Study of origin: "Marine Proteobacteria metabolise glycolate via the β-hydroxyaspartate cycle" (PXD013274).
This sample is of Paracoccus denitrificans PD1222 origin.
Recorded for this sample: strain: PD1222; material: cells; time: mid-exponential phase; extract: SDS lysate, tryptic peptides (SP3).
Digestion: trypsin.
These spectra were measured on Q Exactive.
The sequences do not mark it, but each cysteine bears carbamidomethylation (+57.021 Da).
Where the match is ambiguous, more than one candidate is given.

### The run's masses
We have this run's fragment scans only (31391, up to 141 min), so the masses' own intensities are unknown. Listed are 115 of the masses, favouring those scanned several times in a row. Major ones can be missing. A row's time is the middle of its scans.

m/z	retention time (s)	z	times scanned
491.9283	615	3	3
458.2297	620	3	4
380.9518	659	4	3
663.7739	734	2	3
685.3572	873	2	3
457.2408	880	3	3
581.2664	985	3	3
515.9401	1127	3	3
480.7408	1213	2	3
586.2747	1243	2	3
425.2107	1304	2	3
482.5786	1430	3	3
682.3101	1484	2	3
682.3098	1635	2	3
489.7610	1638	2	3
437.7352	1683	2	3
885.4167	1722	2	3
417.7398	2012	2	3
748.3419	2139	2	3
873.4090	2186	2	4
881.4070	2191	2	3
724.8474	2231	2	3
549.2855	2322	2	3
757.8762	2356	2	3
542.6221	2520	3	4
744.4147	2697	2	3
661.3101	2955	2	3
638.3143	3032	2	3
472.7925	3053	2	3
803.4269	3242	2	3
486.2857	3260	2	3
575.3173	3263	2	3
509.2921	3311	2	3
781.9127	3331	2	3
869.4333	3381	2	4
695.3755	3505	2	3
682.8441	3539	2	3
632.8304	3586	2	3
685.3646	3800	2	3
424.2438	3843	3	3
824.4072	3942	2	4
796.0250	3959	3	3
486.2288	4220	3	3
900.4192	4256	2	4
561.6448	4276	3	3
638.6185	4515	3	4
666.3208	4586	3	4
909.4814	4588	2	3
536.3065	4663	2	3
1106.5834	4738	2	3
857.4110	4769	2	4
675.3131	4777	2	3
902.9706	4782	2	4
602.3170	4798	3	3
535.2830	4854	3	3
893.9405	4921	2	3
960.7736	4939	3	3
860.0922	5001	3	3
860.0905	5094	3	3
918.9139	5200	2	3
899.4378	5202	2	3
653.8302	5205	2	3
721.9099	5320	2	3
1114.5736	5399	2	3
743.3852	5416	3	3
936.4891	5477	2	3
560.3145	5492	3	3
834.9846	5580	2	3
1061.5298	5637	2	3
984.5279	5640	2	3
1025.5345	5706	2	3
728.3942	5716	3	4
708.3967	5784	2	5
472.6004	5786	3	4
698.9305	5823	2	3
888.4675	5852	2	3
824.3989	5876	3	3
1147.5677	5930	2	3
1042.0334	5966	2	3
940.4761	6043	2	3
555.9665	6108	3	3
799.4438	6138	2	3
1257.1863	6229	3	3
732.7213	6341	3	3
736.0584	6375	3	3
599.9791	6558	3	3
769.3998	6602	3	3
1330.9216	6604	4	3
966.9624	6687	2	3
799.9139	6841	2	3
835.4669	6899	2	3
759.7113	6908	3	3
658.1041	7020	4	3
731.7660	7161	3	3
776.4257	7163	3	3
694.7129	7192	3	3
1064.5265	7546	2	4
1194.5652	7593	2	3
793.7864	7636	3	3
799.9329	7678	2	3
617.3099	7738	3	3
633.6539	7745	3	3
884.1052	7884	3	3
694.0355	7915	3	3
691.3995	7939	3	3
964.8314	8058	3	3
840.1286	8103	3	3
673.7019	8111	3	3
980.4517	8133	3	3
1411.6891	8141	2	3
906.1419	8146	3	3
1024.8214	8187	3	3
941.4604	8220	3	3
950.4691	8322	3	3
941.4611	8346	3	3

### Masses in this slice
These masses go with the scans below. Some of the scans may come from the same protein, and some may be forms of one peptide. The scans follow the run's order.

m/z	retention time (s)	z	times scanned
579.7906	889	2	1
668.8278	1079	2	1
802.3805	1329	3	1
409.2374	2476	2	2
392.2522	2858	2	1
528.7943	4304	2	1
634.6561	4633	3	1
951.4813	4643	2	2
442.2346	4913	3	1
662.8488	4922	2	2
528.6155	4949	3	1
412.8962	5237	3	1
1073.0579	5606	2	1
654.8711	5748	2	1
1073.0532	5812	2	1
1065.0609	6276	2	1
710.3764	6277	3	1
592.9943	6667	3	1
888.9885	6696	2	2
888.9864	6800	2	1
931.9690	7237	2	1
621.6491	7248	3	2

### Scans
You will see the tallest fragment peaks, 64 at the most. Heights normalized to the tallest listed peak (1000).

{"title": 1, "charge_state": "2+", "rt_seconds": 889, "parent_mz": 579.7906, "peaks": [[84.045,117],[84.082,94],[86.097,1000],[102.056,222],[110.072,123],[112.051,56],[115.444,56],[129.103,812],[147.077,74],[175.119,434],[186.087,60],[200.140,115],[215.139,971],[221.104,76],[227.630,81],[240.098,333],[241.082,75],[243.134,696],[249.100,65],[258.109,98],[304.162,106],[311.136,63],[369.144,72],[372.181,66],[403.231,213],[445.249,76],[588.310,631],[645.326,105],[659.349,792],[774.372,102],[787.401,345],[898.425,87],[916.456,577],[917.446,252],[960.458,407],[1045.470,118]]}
Interpretation: LEEQAGQVER 99%
Source protein: Transcriptional regulator, LysR family (Pden_3466, A1B7P3)
Annotated peaks: {"y1": 175.119, "y2": 304.162, "y3": 403.231, "y5": 588.310, "y6": 659.349, "y7": 787.401, "y8": 916.456, "b2": 243.134, "b3": 372.181, "a2": 215.139, "internal-GQ": 186.087, "internal-EQ-H2O": 240.098, "internal-EQ": 258.109, "imm. E-H2O": 84.045, "imm. L/I": 86.097, "imm. E": 102.056}

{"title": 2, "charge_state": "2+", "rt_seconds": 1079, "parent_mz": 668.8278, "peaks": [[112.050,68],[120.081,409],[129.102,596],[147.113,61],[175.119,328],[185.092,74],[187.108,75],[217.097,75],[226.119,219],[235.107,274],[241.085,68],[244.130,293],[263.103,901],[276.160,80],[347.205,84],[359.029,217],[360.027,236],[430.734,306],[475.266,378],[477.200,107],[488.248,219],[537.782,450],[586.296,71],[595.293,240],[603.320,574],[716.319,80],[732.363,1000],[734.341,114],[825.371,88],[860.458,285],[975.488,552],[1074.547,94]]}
Interpretation: FDVDKEQGAATR 99%
Source protein: Beta-lactamase domain protein (Pden_2803, A1B5U3)
Annotated peaks: {"y1": 175.119, "y3": 347.205, "y5": 475.266, "y6": 603.320, "y7": 732.363, "y8": 860.458, "y8²⁺": 430.734, "y9": 975.488, "y9²⁺": 488.248, "y10": 1074.547, "y10²⁺": 537.782, "y11²⁺": 595.293, "b2": 263.103, "b4": 477.200, "b6": 734.341, "y6-NH3": 586.296, "b6-H2O": 716.319, "a2": 235.107, "internal-DK": 244.130, "imm. F": 120.081}

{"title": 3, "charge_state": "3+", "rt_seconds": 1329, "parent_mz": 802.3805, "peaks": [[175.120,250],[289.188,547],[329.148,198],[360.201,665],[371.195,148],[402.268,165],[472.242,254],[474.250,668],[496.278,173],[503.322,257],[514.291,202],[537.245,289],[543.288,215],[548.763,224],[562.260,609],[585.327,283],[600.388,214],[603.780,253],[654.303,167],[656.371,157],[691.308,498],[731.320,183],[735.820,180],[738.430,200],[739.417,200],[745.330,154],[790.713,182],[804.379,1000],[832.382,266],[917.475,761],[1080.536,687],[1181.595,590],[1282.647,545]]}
Interpretation: AEQAHGHTPGHTTYLLESDGQR 99%
Source protein: Beta-lactamase domain protein (Pden_2803, A1B5U3)
Annotated peaks: {"y1": 175.120, "y3": 360.201, "y5": 562.260, "y6": 691.308, "y7": 804.379, "y8": 917.475, "y9": 1080.536, "y10": 1181.595, "y11": 1282.647, "b3": 329.148, "b5": 537.245, "b7": 731.320, "b8": 832.382, "b12-H2O²⁺": 603.780, "b13-H2O²⁺": 654.303}

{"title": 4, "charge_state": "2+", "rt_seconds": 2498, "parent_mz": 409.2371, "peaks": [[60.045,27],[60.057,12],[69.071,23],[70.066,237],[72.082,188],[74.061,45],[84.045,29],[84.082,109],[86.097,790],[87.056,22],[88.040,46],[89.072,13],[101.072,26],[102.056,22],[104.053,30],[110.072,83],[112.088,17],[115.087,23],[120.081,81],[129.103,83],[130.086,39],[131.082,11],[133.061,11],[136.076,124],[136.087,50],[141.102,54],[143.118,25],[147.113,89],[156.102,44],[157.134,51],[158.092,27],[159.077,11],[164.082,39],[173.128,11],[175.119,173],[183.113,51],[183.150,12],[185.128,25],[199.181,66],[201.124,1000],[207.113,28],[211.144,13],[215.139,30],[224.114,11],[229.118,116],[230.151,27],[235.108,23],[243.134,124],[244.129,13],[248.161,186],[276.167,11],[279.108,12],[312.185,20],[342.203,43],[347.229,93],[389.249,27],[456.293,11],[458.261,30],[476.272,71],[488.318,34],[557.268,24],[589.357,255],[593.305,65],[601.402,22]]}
Interpretation: DILEVTK 98%
Source protein: Probable transaldolase (tal, A1B4Z2)
Annotated peaks: {"y1": 147.113, "y2": 248.161, "y3": 347.229, "y4": 476.272, "y5": 589.357, "b2": 229.118, "b3": 342.203, "y1-H2O": 129.103, "y1-NH3": 130.086, "y2-H2O": 230.151, "y4-H2O": 458.261, "a1": 88.040, "a2": 201.124, "internal-LE-CO": 215.139, "internal-LE": 243.134, "imm. V": 72.082, "imm. T": 74.061, "imm. E-H2O": 84.045, "imm. K-NH3": 84.082, "imm. L/I": 86.097, "imm. E": 102.056}

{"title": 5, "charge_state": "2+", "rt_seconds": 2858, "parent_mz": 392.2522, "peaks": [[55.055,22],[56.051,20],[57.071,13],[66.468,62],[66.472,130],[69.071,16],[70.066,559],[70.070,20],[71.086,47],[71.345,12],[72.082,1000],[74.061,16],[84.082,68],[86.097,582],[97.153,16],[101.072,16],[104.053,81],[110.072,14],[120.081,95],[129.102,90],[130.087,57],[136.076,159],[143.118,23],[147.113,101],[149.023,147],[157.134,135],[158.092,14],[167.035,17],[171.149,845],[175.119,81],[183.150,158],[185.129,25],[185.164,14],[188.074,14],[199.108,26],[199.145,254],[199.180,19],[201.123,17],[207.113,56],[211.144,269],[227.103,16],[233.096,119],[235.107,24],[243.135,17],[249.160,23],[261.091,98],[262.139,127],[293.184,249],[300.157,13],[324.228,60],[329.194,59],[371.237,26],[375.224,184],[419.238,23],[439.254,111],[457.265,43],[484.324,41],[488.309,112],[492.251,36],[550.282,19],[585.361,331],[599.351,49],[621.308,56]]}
Interpretation: VVPLLDK 99%
Source protein: Beta-lactamase domain protein (Pden_2803, A1B5U3)
Annotated peaks: {"y1": 147.113, "y2": 262.139, "y3": 375.224, "y4": 488.309, "y5": 585.361, "y5²⁺": 293.184, "b2": 199.145, "y1-H2O": 129.102, "y1-NH3": 130.087, "a2": 171.149, "internal-PL-CO": 183.150, "internal-PL": 211.144, "internal-PLL": 324.228, "internal-PLLD": 439.254, "imm. P": 70.066, "imm. V": 72.082, "imm. K-NH3": 84.082, "imm. L/I": 86.097}

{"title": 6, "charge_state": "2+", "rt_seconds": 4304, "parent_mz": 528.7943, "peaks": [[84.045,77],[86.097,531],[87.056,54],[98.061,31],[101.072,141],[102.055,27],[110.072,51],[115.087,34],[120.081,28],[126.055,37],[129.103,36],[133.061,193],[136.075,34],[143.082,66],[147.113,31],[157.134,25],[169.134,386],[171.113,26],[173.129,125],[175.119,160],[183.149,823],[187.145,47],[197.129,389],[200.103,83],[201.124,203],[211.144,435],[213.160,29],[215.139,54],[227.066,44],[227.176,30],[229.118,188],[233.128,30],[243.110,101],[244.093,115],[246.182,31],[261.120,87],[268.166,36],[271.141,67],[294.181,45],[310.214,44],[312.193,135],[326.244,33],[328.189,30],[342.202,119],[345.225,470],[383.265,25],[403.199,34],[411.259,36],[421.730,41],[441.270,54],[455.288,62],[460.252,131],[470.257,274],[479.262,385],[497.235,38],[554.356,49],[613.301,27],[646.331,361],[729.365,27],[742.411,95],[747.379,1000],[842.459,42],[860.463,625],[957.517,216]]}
Interpretation: VPLTWDGLR 99%
Source protein: Probable transaldolase (tal, A1B4Z2)
Annotated peaks: {"y1": 175.119, "y3": 345.225, "y4": 460.252, "y5": 646.331, "y6": 747.379, "y7": 860.463, "y8": 957.517, "y8²⁺": 479.262, "b2": 197.129, "b3": 310.214, "b4": 411.259, "y6-H2O": 729.365, "y7-H2O": 842.459, "y7-H2O²⁺": 421.730, "y8-H2O²⁺": 470.257, "a2": 169.134, "a4": 383.265, "internal-GL": 171.113, "internal-PL-CO": 183.149, "internal-LT-CO": 187.145, "internal-PL": 211.144, "internal-LT": 215.139, "internal-PLT-H2O": 294.181, "internal-PLT": 312.193, "internal-PLTWD": 613.301, "imm. L/I": 86.097}

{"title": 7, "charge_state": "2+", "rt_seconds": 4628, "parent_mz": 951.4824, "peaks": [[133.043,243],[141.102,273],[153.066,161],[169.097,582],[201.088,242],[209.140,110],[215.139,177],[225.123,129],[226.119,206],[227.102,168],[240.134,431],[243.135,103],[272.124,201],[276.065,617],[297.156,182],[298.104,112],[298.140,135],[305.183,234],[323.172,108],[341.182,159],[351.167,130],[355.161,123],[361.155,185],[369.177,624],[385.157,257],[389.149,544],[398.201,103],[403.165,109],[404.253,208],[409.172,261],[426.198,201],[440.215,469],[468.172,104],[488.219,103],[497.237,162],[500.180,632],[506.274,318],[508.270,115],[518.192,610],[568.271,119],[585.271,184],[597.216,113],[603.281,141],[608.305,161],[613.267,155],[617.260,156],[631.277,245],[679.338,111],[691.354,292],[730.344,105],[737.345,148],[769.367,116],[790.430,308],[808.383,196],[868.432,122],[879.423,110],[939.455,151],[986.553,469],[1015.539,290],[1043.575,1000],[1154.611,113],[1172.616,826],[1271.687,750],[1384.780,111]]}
Interpretation: EICDIVEGPVSAEVVASK 99%
Source protein: Probable transaldolase (tal, A1B4Z2)
Annotated peaks: {"y3": 305.183, "y4": 404.253, "y8": 790.430, "y10": 986.553, "y11": 1043.575, "y12": 1172.616, "y13": 1271.687, "y14": 1384.780, "b2": 243.135, "b3": 403.165, "b4": 518.192, "b5": 631.277, "b6": 730.344, "y12-H2O": 1154.611, "b2-H2O": 225.123, "b3-H2O": 385.157, "b4-H2O": 500.180, "b5-H2O": 613.267, "a2": 215.139, "a5": 603.281, "internal-AE": 201.088, "internal-CD": 276.065, "internal-GPVS": 341.182, "internal-ICD": 389.149, "internal-CDIV": 488.219, "imm. C(cam)": 133.043}

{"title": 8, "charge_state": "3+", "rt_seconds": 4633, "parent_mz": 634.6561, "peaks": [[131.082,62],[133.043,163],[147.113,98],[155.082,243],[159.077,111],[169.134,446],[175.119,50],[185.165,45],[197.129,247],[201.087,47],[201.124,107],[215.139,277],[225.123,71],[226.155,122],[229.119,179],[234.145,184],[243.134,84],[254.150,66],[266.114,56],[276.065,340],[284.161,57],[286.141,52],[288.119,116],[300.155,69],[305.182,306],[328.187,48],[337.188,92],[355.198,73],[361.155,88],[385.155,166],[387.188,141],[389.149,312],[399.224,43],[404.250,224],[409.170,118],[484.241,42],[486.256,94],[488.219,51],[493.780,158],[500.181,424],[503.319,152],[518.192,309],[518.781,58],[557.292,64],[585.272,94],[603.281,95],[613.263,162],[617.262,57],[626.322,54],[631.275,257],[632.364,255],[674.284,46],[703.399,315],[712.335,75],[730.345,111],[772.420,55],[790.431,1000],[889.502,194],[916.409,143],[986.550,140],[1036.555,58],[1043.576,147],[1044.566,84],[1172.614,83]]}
The same neutral mass as scan 7, at another charge and at about the same time. Shared peaks include that scan's b5, b6, y3, y4, y8, y10, y11 and y12.
Interpretation: EICDIVEGPVSAEVVASK 99%
Source protein: Probable transaldolase (tal, A1B4Z2)
Annotated peaks: {"y1": 147.113, "y2": 234.145, "y3": 305.182, "y4": 404.250, "y5": 503.319, "y6": 632.364, "y7": 703.399, "y8": 790.431, "y9": 889.502, "y10": 986.550, "y10²⁺": 493.780, "y11": 1043.576, "y12": 1172.614, "b2": 243.134, "b4": 518.192, "b5": 631.275, "b6": 730.345, "b8": 916.409, "y8-H2O": 772.420, "b2-H2O": 225.123, "b3-H2O": 385.155, "b4-H2O": 500.181, "b5-H2O": 613.263, "b6-H2O": 712.335, "a2": 215.139, "a5": 603.281, "internal-SA-CO": 131.082, "internal-GP": 155.082, "internal-SA": 159.077, "internal-PV-CO": 169.134, "internal-PV": 197.129, "internal-AE": 201.087, "internal-DI-CO": 201.124, "internal-DI": 229.119, "internal-GPV": 254.150, "internal-CD": 276.065, "internal-PVS": 284.161, "internal-VEG": 286.141, "internal-SAE": 288.119, "internal-AEV": 300.155, "internal-DIV": 328.187, "internal-PVSA": 355.198, "internal-VSAE": 387.188, "internal-ICD": 389.149, "internal-IVEG": 399.224, "internal-PVSAE": 484.241, "internal-CDIV": 488.219, "imm. C(cam)": 133.043}

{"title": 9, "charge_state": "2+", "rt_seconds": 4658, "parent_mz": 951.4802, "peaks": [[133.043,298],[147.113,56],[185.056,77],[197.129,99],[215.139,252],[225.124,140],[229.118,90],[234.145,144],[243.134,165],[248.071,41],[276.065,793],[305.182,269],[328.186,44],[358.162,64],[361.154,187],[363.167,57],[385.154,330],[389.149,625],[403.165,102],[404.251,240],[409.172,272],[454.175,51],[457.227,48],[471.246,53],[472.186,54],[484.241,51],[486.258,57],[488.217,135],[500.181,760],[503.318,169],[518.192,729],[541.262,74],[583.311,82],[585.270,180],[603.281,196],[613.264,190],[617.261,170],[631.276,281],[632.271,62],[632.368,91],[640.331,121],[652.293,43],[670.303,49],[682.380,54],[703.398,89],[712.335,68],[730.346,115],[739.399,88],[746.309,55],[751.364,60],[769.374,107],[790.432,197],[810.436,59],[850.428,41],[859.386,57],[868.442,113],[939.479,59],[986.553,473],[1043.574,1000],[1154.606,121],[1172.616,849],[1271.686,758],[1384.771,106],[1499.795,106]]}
The same neutral mass as scan 8, at another charge and at about the same time. Shared peaks include scan 8's y4, y5, y6, y7, y8, y10, y11 and y12.
Interpretation: EICDIVEGPVSAEVVASK 99%
Source protein: Probable transaldolase (tal, A1B4Z2)
Annotated peaks: {"y1": 147.113, "y2": 234.145, "y3": 305.182, "y4": 404.251, "y5": 503.318, "y6": 632.368, "y7": 703.398, "y8": 790.432, "y10": 986.553, "y11": 1043.574, "y12": 1172.616, "y13": 1271.686, "y14": 1384.771, "y15": 1499.795, "b2": 243.134, "b3": 403.165, "b4": 518.192, "b5": 631.276, "b6": 730.346, "b7": 859.386, "y12-H2O": 1154.606, "b2-H2O": 225.124, "b3-H2O": 385.154, "b4-H2O": 500.181, "b5-H2O": 613.264, "b6-H2O": 712.335, "a2": 215.139, "a5": 603.281, "internal-PV": 197.129, "internal-DI": 229.118, "internal-CD-CO": 248.071, "internal-CD": 276.065, "internal-DIV": 328.186, "internal-ICD": 389.149, "internal-DIVE": 457.227, "internal-PVSAE": 484.241, "internal-CDIV": 488.217, "internal-PVSAEV": 583.311, "imm. C(cam)": 133.043}

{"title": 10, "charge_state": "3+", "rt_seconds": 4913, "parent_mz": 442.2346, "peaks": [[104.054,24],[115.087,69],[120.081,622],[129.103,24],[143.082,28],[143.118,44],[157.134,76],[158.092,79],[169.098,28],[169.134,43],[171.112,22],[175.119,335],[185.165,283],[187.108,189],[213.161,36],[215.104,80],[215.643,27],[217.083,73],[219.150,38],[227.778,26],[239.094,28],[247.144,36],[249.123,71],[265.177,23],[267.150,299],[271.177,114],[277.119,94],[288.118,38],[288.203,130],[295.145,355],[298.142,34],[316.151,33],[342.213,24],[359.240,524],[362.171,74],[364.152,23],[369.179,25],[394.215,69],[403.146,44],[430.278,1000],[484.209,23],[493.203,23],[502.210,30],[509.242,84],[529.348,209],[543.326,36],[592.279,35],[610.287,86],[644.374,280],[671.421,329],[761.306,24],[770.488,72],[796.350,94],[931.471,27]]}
Interpretation: FFVDTADVAAIR 99%
Source protein: Probable transaldolase (tal, A1B4Z2)
Annotated peaks: {"y1": 175.119, "y2": 288.203, "y3": 359.240, "y4": 430.278, "y4²⁺": 215.643, "y5": 529.348, "y5²⁺": 265.177, "y6": 644.374, "b2": 295.145, "b3": 394.215, "b4": 509.242, "b5": 610.287, "b7": 796.350, "y1-NH3": 158.092, "y2-NH3": 271.177, "y3-NH3": 342.213, "b5-H2O": 592.279, "a2": 267.150, "internal-AA-CO": 115.087, "internal-AA": 143.082, "internal-VA-CO": 143.118, "internal-VA": 171.112, "internal-VD-CO": 187.108, "internal-VD": 215.104, "internal-DT": 217.083, "internal-FV-CO": 219.150, "internal-FV": 247.144, "internal-DTA": 288.118, "internal-VDT-H2O": 298.142, "internal-VDT": 316.151, "internal-FVD": 362.171, "internal-DTAD": 403.146, "imm. F": 120.081}

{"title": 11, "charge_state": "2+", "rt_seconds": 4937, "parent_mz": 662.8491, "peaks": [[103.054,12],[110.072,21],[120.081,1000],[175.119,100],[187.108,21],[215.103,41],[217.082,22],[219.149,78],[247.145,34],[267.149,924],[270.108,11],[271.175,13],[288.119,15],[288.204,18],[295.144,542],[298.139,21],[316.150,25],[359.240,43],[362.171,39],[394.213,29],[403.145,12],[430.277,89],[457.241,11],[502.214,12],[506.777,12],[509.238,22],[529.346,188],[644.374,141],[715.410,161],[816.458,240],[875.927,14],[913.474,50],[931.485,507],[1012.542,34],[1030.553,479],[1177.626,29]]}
Same neutral mass as scan 10, at another charge and at about the same time. The peaks in common include scan 10's b3, b4, y1, y2, y3, y4, y5 and y6.
Interpretation: FFVDTADVAAIR 99%
Source protein: Probable transaldolase (tal, A1B4Z2)
Annotated peaks: {"y1": 175.119, "y2": 288.204, "y3": 359.240, "y4": 430.277, "y5": 529.346, "y6": 644.374, "y7": 715.410, "y8": 816.458, "y9": 931.485, "y10": 1030.553, "y11": 1177.626, "b2": 295.144, "b3": 394.213, "b4": 509.238, "y2-NH3": 271.175, "y9-H2O": 913.474, "y9-H2O²⁺": 457.241, "y10-H2O": 1012.542, "y10-H2O²⁺": 506.777, "a2": 267.149, "internal-VD-CO": 187.108, "internal-VD": 215.103, "internal-DT": 217.082, "internal-FV-CO": 219.149, "internal-FV": 247.145, "internal-DTA-H2O": 270.108, "internal-DTA": 288.119, "internal-VDT-H2O": 298.139, "internal-VDT": 316.150, "internal-FVD": 362.171, "internal-DTAD": 403.145, "imm. F": 120.081}

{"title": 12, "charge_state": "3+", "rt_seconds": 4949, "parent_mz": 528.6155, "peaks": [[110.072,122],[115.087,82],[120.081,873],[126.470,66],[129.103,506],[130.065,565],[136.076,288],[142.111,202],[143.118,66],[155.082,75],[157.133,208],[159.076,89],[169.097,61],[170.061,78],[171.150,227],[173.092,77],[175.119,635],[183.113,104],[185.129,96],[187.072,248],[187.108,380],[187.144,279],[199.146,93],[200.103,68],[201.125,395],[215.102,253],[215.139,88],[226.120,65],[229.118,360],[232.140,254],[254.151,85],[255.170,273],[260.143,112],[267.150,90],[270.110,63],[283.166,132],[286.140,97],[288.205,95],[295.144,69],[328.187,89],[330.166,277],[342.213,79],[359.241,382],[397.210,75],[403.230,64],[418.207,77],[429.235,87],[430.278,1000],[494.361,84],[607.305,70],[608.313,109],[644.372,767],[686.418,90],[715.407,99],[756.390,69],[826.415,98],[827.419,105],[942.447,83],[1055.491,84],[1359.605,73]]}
Compared with scan 11, the neutral mass is about 259.14 Da heavier. Recurring here: that scan's y1, y2, y3, y4, y6 and y7.
Interpretation: MKFFVDTADVAAIR 99%
Source protein: Probable transaldolase (tal, A1B4Z2)
Annotated peaks: {"y1": 175.119, "y2": 288.205, "y3": 359.241, "y4": 430.278, "y6": 644.372, "y7": 715.407, "b2": 260.143, "b9": 1055.491, "y3-NH3": 342.213, "internal-ADV": 286.140, "imm. F": 120.081}

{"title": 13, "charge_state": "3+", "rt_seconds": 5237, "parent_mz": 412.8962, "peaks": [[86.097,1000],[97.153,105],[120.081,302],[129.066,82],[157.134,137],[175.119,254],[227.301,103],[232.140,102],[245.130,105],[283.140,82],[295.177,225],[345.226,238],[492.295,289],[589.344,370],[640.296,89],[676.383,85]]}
Interpretation: AGATFISPFIGR 99%
Source protein: Probable transaldolase (tal, A1B4Z2)
Annotated peaks: {"y1": 175.119, "y2": 232.140, "y3": 345.226, "y4": 492.295, "y5": 589.344, "y5²⁺": 295.177, "y6": 676.383, "b2": 129.066, "b4-H2O": 283.140, "internal-PF": 245.130, "imm. L/I": 86.097, "imm. F": 120.081}

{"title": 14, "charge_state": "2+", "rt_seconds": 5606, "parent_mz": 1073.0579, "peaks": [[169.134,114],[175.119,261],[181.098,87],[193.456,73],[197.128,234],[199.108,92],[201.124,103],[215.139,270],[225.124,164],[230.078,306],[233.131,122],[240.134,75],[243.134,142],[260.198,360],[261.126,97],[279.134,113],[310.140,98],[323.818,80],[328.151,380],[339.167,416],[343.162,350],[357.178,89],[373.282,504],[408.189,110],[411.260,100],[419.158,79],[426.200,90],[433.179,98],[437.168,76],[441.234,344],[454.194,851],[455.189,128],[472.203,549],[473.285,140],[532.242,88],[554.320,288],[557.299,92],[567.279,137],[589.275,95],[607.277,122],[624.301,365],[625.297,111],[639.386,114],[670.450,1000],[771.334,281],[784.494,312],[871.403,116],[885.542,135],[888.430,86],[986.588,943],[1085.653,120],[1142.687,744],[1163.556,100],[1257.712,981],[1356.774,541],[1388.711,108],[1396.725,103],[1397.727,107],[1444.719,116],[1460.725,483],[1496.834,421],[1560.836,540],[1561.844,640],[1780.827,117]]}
Interpretation: ELNDLGM[Oxidation]VDGVTTNPSLILK 99%
Source protein: Probable transaldolase (tal, A1B4Z2)
Annotated peaks: {"y2": 260.198, "y3": 373.282, "y6": 670.450, "y7": 784.494, "y8": 885.542, "y9": 986.588, "y10": 1085.653, "y11": 1142.687, "y12": 1257.712, "y13": 1356.774, "y15": 1560.836, "b2": 243.134, "b3": 357.178, "b4": 472.203, "b8": 888.430, "y15-CH4SO": 1496.834, "b2-H2O": 225.124, "b3-H2O": 339.167, "b4-H2O": 454.194, "b5-H2O": 567.279, "b6-H2O": 624.301, "b7-H2O": 771.334, "b8-NH3": 871.403, "a2": 215.139, "internal-VT": 201.124, "internal-ND": 230.078, "internal-LND": 343.162, "internal-PSLI": 411.260, "internal-GM[Oxidation]VD": 419.158, "internal-DLGM[Oxidation]": 433.179, "y15 M+1": 1561.844}

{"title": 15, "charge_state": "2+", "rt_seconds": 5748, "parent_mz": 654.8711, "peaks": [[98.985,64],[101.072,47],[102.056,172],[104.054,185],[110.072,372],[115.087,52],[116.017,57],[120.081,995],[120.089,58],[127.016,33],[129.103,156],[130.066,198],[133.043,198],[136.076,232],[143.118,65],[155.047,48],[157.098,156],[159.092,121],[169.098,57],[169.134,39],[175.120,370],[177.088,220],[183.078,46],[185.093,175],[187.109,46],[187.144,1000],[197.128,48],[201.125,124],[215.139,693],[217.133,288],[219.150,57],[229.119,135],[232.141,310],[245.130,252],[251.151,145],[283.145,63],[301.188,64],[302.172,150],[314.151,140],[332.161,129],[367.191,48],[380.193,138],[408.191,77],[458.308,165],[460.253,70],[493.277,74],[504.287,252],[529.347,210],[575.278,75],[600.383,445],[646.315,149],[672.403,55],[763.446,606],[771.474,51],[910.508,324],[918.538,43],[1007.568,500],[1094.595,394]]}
Interpretation: TLSPFYAAGLIR 99%
Source protein: Transcriptional regulator, LysR family (Pden_3466, A1B7P3)
Annotated peaks: {"y1": 175.120, "y4": 458.308, "y5": 529.347, "y6": 600.383, "y7": 763.446, "y8": 910.508, "y9": 1007.568, "y9²⁺": 504.287, "y10": 1094.595, "b2": 215.139, "b3": 302.172, "b2-H2O": 197.128, "a2": 187.144, "internal-SP-CO": 157.098, "internal-SP": 185.093, "internal-LS": 201.125, "internal-PF-CO": 217.133, "internal-PF": 245.130, "internal-SPF-H2O": 314.151, "internal-SPF": 332.161, "internal-PFY": 408.191, "imm. F": 120.081, "imm. Y": 136.076}

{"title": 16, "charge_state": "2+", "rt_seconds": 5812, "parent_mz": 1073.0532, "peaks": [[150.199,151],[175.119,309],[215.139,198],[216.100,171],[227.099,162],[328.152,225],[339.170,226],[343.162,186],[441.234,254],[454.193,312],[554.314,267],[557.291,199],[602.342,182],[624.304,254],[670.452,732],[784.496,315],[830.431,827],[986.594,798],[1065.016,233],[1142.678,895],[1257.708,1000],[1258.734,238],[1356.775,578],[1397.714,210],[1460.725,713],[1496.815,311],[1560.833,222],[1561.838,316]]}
Same precursor as scan 14, but 3 min later. The peaks in common include that scan's y6, y7, y9, y11, y12, y13 and y15.
Interpretation: ELNDLGM[Oxidation]VDGVTTNPSLILK 90%
Source protein: Probable transaldolase (tal, A1B4Z2)
Annotated peaks: {"y6": 670.452, "y7": 784.496, "y9": 986.594, "y11": 1142.678, "y12": 1257.708, "y13": 1356.775, "y15": 1560.833, "b3-H2O": 339.170, "b4-H2O": 454.193, "b6-H2O": 624.304, "a2": 215.139, "internal-TN": 216.100, "internal-LND": 343.162, "y15 M+1": 1561.838}

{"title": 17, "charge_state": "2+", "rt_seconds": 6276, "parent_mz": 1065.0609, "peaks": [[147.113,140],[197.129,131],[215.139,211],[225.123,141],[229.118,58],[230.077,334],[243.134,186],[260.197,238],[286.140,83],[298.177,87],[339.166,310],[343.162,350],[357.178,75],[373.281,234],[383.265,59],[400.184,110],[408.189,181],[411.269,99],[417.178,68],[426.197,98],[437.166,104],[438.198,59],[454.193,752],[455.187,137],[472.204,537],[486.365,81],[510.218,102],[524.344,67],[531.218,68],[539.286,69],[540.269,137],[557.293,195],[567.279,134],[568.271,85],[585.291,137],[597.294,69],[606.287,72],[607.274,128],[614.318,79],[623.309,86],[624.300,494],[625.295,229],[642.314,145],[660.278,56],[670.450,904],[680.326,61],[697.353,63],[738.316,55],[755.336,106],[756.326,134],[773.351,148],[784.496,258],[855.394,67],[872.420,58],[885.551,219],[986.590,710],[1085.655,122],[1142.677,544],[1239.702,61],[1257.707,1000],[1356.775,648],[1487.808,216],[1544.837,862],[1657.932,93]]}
Relative to scan 16, this peptide measures about 15.98 Da lighter. Recurring here: scan 16's y6, y7, y9, y11, y12 and y13. Moved by the same mass: that scan's y15 to 1544.837.
Interpretation: ELNDLGMVDGVTTNPSLILK 99%
Source protein: Probable transaldolase (tal, A1B4Z2)
Annotated peaks: {"y1": 147.113, "y2": 260.197, "y3": 373.281, "y4": 486.365, "y6": 670.450, "y7": 784.496, "y9": 986.590, "y10": 1085.655, "y11": 1142.677, "y12": 1257.707, "y13": 1356.775, "y14": 1487.808, "y15": 1544.837, "y16": 1657.932, "b2": 243.134, "b3": 357.178, "b4": 472.204, "b5": 585.291, "b6": 642.314, "b7": 773.351, "b8": 872.420, "y12-H2O": 1239.702, "b2-H2O": 225.123, "b3-H2O": 339.166, "b4-H2O": 454.193, "b5-H2O": 567.279, "b6-H2O": 624.300, "b7-H2O": 755.336, "b7-NH3": 756.326, "b8-NH3": 855.394, "a2": 215.139, "a5": 557.293, "a6": 614.318, "internal-DL": 229.118, "internal-ND": 230.077, "internal-DLG": 286.140, "internal-PSL": 298.177, "internal-LND": 343.162, "internal-NDLG": 400.184, "internal-DLGM": 417.178, "internal-PSLIL": 524.344}

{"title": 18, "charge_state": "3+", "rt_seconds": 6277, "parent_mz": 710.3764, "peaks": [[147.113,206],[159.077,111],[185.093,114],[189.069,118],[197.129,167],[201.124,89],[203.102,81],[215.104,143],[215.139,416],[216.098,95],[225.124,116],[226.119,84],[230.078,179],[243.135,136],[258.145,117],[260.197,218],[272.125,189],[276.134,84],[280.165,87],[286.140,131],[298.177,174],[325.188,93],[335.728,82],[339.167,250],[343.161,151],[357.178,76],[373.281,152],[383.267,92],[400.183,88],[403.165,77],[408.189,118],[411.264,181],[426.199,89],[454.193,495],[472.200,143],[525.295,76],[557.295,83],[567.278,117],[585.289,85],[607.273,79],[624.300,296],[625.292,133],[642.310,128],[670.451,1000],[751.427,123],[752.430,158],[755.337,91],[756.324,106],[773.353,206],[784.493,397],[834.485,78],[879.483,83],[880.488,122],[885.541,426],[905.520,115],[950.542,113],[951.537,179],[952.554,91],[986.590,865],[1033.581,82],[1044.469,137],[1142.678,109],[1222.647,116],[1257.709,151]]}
The same neutral mass as scan 17, in a different charge state and at about the same time. Shared peaks include scan 17's y1, y2, y3, y6, y7, y9, y11 and y12.
Interpretation: ELNDLGMVDGVTTNPSLILK 99%
Source protein: Probable transaldolase (tal, A1B4Z2)
Annotated peaks: {"y1": 147.113, "y2": 260.197, "y3": 373.281, "y6": 670.451, "y6²⁺": 335.728, "y7": 784.493, "y8": 885.541, "y9": 986.590, "y11": 1142.678, "y12": 1257.709, "b2": 243.135, "b3": 357.178, "b4": 472.200, "b5": 585.289, "b6": 642.310, "b7": 773.353, "b10": 1044.469, "b2-H2O": 225.124, "b3-H2O": 339.167, "b4-H2O": 454.193, "b5-H2O": 567.278, "b6-H2O": 624.300, "b7-H2O": 755.337, "b7-NH3": 756.324, "a2": 215.139, "internal-PS": 185.093, "internal-GM": 189.069, "internal-VT": 201.124, "internal-TT": 203.102, "internal-VD": 215.104, "internal-TN": 216.098, "internal-ND": 230.078, "internal-VDG": 272.125, "internal-PSL-H2O": 280.165, "internal-DLG": 286.140, "internal-PSL": 298.177, "internal-LND": 343.161, "internal-NDLG": 400.183, "internal-GMVD": 403.165, "internal-PSLI": 411.264}
Likely also present: TGVEGLYAIGDVAGAPWLAHK, charge 3, m/z 709.04; its peaks: b2 159.077, b3 258.145, b6 557.295, y6 751.427, y8 879.483

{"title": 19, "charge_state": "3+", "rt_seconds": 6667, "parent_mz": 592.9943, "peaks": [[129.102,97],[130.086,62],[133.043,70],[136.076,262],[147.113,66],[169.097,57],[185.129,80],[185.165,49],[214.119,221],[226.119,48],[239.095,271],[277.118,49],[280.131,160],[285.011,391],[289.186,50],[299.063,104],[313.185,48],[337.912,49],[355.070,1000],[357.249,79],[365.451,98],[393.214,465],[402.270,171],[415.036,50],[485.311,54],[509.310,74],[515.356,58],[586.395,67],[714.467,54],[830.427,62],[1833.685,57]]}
Interpretation: VNVTLCFSAAQAILAAK 90%
Source protein: Probable transaldolase (tal, A1B4Z2)
Annotated peaks: {"y1": 147.113, "y3": 289.186, "y4": 402.270, "y5": 515.356, "y6": 586.395, "b2": 214.119, "b3": 313.185, "y1-H2O": 129.102, "y1-NH3": 130.086, "b5-H2O": 509.310, "imm. C(cam)": 133.043}

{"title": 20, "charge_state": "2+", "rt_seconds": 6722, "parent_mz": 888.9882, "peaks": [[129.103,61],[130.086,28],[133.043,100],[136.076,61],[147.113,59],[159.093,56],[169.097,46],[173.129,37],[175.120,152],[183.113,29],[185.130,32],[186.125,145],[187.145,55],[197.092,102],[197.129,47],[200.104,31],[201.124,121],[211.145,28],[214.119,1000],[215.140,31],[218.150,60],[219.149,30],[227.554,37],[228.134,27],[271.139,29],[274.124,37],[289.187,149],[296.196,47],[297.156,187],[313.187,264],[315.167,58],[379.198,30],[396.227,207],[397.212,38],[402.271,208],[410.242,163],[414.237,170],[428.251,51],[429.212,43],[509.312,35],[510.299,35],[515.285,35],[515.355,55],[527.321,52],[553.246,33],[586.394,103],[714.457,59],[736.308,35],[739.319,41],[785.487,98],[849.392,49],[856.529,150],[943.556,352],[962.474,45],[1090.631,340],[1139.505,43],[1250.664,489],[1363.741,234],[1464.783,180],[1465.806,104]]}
The same neutral mass as scan 19, in a different charge state. Shared peaks include scan 19's b2, b3, y1, y3, y4, y5 and y6.
Interpretation: VNVTLCFSAAQAILAAK 99%
Source protein: Probable transaldolase (tal, A1B4Z2)
Annotated peaks: {"y1": 147.113, "y2": 218.150, "y3": 289.187, "y4": 402.271, "y5": 515.355, "y6": 586.394, "y7": 714.457, "y8": 785.487, "y9": 856.529, "y10": 943.556, "y11": 1090.631, "y12": 1250.664, "y13": 1363.741, "y14": 1464.783, "b2": 214.119, "b3": 313.187, "b4": 414.237, "b5": 527.321, "y1-H2O": 129.103, "y1-NH3": 130.086, "y2-NH3": 201.124, "b2-NH3": 197.092, "b4-H2O": 396.227, "b4-NH3": 397.212, "b5-H2O": 509.312, "b5-NH3": 510.299, "a2": 186.125, "internal-AI": 185.130, "internal-TL-CO": 187.145, "internal-TL-H2O": 197.129, "internal-AQ": 200.104, "internal-TL": 215.140, "internal-AAQ": 271.139, "internal-LC": 274.124, "internal-NVT-H2O": 297.156, "internal-NVT": 315.167, "internal-NVTL": 428.251, "imm. C(cam)": 133.043}

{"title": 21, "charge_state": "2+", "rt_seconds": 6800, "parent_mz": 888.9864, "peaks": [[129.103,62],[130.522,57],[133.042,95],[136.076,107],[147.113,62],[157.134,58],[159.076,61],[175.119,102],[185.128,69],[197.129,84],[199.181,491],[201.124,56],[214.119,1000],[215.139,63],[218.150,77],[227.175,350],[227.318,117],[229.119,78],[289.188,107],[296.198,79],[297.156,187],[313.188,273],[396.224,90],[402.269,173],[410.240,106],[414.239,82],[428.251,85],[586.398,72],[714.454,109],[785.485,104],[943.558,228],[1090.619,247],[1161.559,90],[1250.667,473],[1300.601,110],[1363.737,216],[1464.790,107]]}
Same neutral mass as scan 19, at another charge, but 2 min later. Recurring here: scan 19's b2, b3, y1, y3, y4 and y6.
Interpretation: VNVTLCFSAAQAILAAK 99%
Source protein: Probable transaldolase (tal, A1B4Z2)
Annotated peaks: {"y1": 147.113, "y2": 218.150, "y3": 289.188, "y4": 402.269, "y6": 586.398, "y7": 714.454, "y8": 785.485, "y10": 943.558, "y11": 1090.619, "y12": 1250.667, "y13": 1363.737, "y14": 1464.790, "b2": 214.119, "b3": 313.188, "b4": 414.239, "y1-H2O": 129.103, "y2-NH3": 201.124, "b4-H2O": 396.224, "internal-AI-CO": 157.134, "internal-SA": 159.076, "internal-AI": 185.128, "internal-TL-H2O": 197.129, "internal-IL-CO": 199.181, "internal-TL": 215.139, "internal-IL": 227.175, "internal-NVTL": 428.251, "imm. C(cam)": 133.042}

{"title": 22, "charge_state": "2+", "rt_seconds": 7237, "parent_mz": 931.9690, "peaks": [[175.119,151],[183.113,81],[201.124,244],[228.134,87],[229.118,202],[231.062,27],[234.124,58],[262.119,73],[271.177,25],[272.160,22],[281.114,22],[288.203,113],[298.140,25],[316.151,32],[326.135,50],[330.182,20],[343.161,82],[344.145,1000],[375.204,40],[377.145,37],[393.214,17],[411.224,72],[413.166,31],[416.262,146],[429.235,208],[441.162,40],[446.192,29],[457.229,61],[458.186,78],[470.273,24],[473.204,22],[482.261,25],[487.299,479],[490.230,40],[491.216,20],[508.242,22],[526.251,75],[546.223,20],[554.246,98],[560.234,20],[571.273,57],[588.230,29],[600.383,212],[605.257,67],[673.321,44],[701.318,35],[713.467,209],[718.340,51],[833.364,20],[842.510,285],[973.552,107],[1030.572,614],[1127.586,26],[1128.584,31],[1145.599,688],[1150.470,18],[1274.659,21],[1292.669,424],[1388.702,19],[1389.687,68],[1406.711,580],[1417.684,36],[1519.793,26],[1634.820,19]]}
Interpretation: LDDINFDGMELIAQIR 99%
Source protein: Probable transaldolase (tal, A1B4Z2)
Annotated peaks: {"y1": 175.119, "y2": 288.203, "y3": 416.262, "y4": 487.299, "y5": 600.383, "y6": 713.467, "y7": 842.510, "y8": 973.552, "y9": 1030.572, "y10": 1145.599, "y11": 1292.669, "y12": 1406.711, "y13": 1519.793, "y14": 1634.820, "b2": 229.118, "b3": 344.145, "b4": 457.229, "b5": 571.273, "b6": 718.340, "b7": 833.364, "b10": 1150.470, "y2-NH3": 271.177, "y4-NH3": 470.273, "y10-H2O": 1127.586, "y11-H2O": 1274.659, "y12-H2O": 1388.702, "y12-NH3": 1389.687, "b3-H2O": 326.135, "b5-NH3": 554.246, "b6-NH3": 701.318, "a2": 201.124, "a3": 316.151, "a4": 429.235, "internal-IN": 228.134, "internal-DD": 231.062, "internal-NF-CO": 234.124, "internal-NF": 262.119, "internal-DIN": 343.161, "internal-INF": 375.204, "internal-NFD": 377.145, "internal-DDIN": 458.186, "internal-DINF": 490.230, "y10-H2O M+1": 1128.584}

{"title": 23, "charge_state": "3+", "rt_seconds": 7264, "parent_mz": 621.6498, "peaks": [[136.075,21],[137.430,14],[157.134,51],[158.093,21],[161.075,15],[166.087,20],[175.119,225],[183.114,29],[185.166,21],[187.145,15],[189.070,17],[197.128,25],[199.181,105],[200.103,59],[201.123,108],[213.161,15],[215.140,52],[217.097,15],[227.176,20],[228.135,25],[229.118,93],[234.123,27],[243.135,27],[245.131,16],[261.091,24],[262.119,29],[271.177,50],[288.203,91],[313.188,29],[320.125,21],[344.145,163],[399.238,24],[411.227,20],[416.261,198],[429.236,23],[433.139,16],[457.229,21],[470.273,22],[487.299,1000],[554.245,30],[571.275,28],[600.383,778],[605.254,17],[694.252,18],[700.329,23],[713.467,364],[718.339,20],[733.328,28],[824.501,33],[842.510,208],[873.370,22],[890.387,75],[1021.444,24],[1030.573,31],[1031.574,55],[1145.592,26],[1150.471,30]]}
The same neutral mass as scan 22, in a different charge state and at about the same time. Shared peaks include that scan's y2, y3, y4, y5, y6, y7, y9 and y10.
Interpretation: LDDINFDGMELIAQIR 99%
Source protein: Probable transaldolase (tal, A1B4Z2)
Annotated peaks: {"y1": 175.119, "y2": 288.203, "y3": 416.261, "y4": 487.299, "y5": 600.383, "y6": 713.467, "y7": 842.510, "y9": 1030.573, "y10": 1145.592, "b2": 229.118, "b3": 344.145, "b4": 457.229, "b5": 571.275, "b6": 718.339, "b8": 890.387, "b10": 1150.471, "y1-NH3": 158.093, "y2-NH3": 271.177, "y3-NH3": 399.238, "y4-NH3": 470.273, "y7-H2O": 824.501, "b5-NH3": 554.245, "b6-H2O": 700.329, "b8-NH3": 873.370, "a2": 201.123, "a4": 429.236, "internal-GM-CO": 161.075, "internal-GM": 189.070, "internal-LI-CO": 199.181, "internal-AQ": 200.103, "internal-EL-CO": 215.140, "internal-LI": 227.176, "internal-IN": 228.135, "internal-NF-CO": 234.123, "internal-EL": 243.135, "internal-ME": 261.091, "internal-NF": 262.119, "internal-IAQ": 313.188, "internal-FDG": 320.125, "internal-DGME": 433.139}

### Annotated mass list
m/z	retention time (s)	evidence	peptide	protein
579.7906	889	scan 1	LEEQAGQVER	Transcriptional regulator, LysR family (A1B7P3)
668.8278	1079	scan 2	FDVDKEQGAATR	Beta-lactamase domain protein (A1B5U3)
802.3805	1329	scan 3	AEQAHGHTPGHTTYLLESDGQR	Beta-lactamase domain protein (A1B5U3)
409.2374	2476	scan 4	DILEVTK	tal
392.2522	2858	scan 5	VVPLLDK	Beta-lactamase domain protein (A1B5U3)
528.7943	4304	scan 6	VPLTWDGLR	tal
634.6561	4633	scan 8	EICDIVEGPVSAEVVASK	tal
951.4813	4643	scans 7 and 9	EICDIVEGPVSAEVVASK	tal
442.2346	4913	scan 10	FFVDTADVAAIR	tal
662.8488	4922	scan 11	FFVDTADVAAIR	tal
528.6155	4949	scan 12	MKFFVDTADVAAIR	tal
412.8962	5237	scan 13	AGATFISPFIGR	tal
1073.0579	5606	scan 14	ELNDLGM[Oxidation]VDGVTTNPSLILK	tal
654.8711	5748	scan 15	TLSPFYAAGLIR	Transcriptional regulator, LysR family (A1B7P3)
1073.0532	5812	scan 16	ELNDLGM[Oxidation]VDGVTTNPSLILK	tal
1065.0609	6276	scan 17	ELNDLGMVDGVTTNPSLILK	tal
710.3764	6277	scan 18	ELNDLGMVDGVTTNPSLILK	tal
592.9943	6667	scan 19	VNVTLCFSAAQAILAAK	tal
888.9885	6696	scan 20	VNVTLCFSAAQAILAAK	tal
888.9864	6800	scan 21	VNVTLCFSAAQAILAAK	tal
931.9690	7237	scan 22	LDDINFDGMELIAQIR	tal
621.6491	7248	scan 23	LDDINFDGMELIAQIR	tal

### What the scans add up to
- Scans 1 and 15: 2 peptides of Transcriptional regulator, LysR family (Pden_3466, A1B7P3). These scans cover residues 75-84 and 104-115 of its 306 residues.
- Scans 2, 3 and 5: 3 peptides of Beta-lactamase domain protein (Pden_2803, A1B5U3). These scans cover residues 188-194, 210-231 and 255-266 of its 312 residues.
- Scans 4, 6, 7, 8, 9, 10, 11, 12, 13, 14, 16, 17, 18, 19, 20, 21, 22 and 23: 9 peptides of Probable transaldolase (tal, A1B4Z2). These scans cover residues 1-34, 38-62, 84-92 and 104-148 of its 217 residues.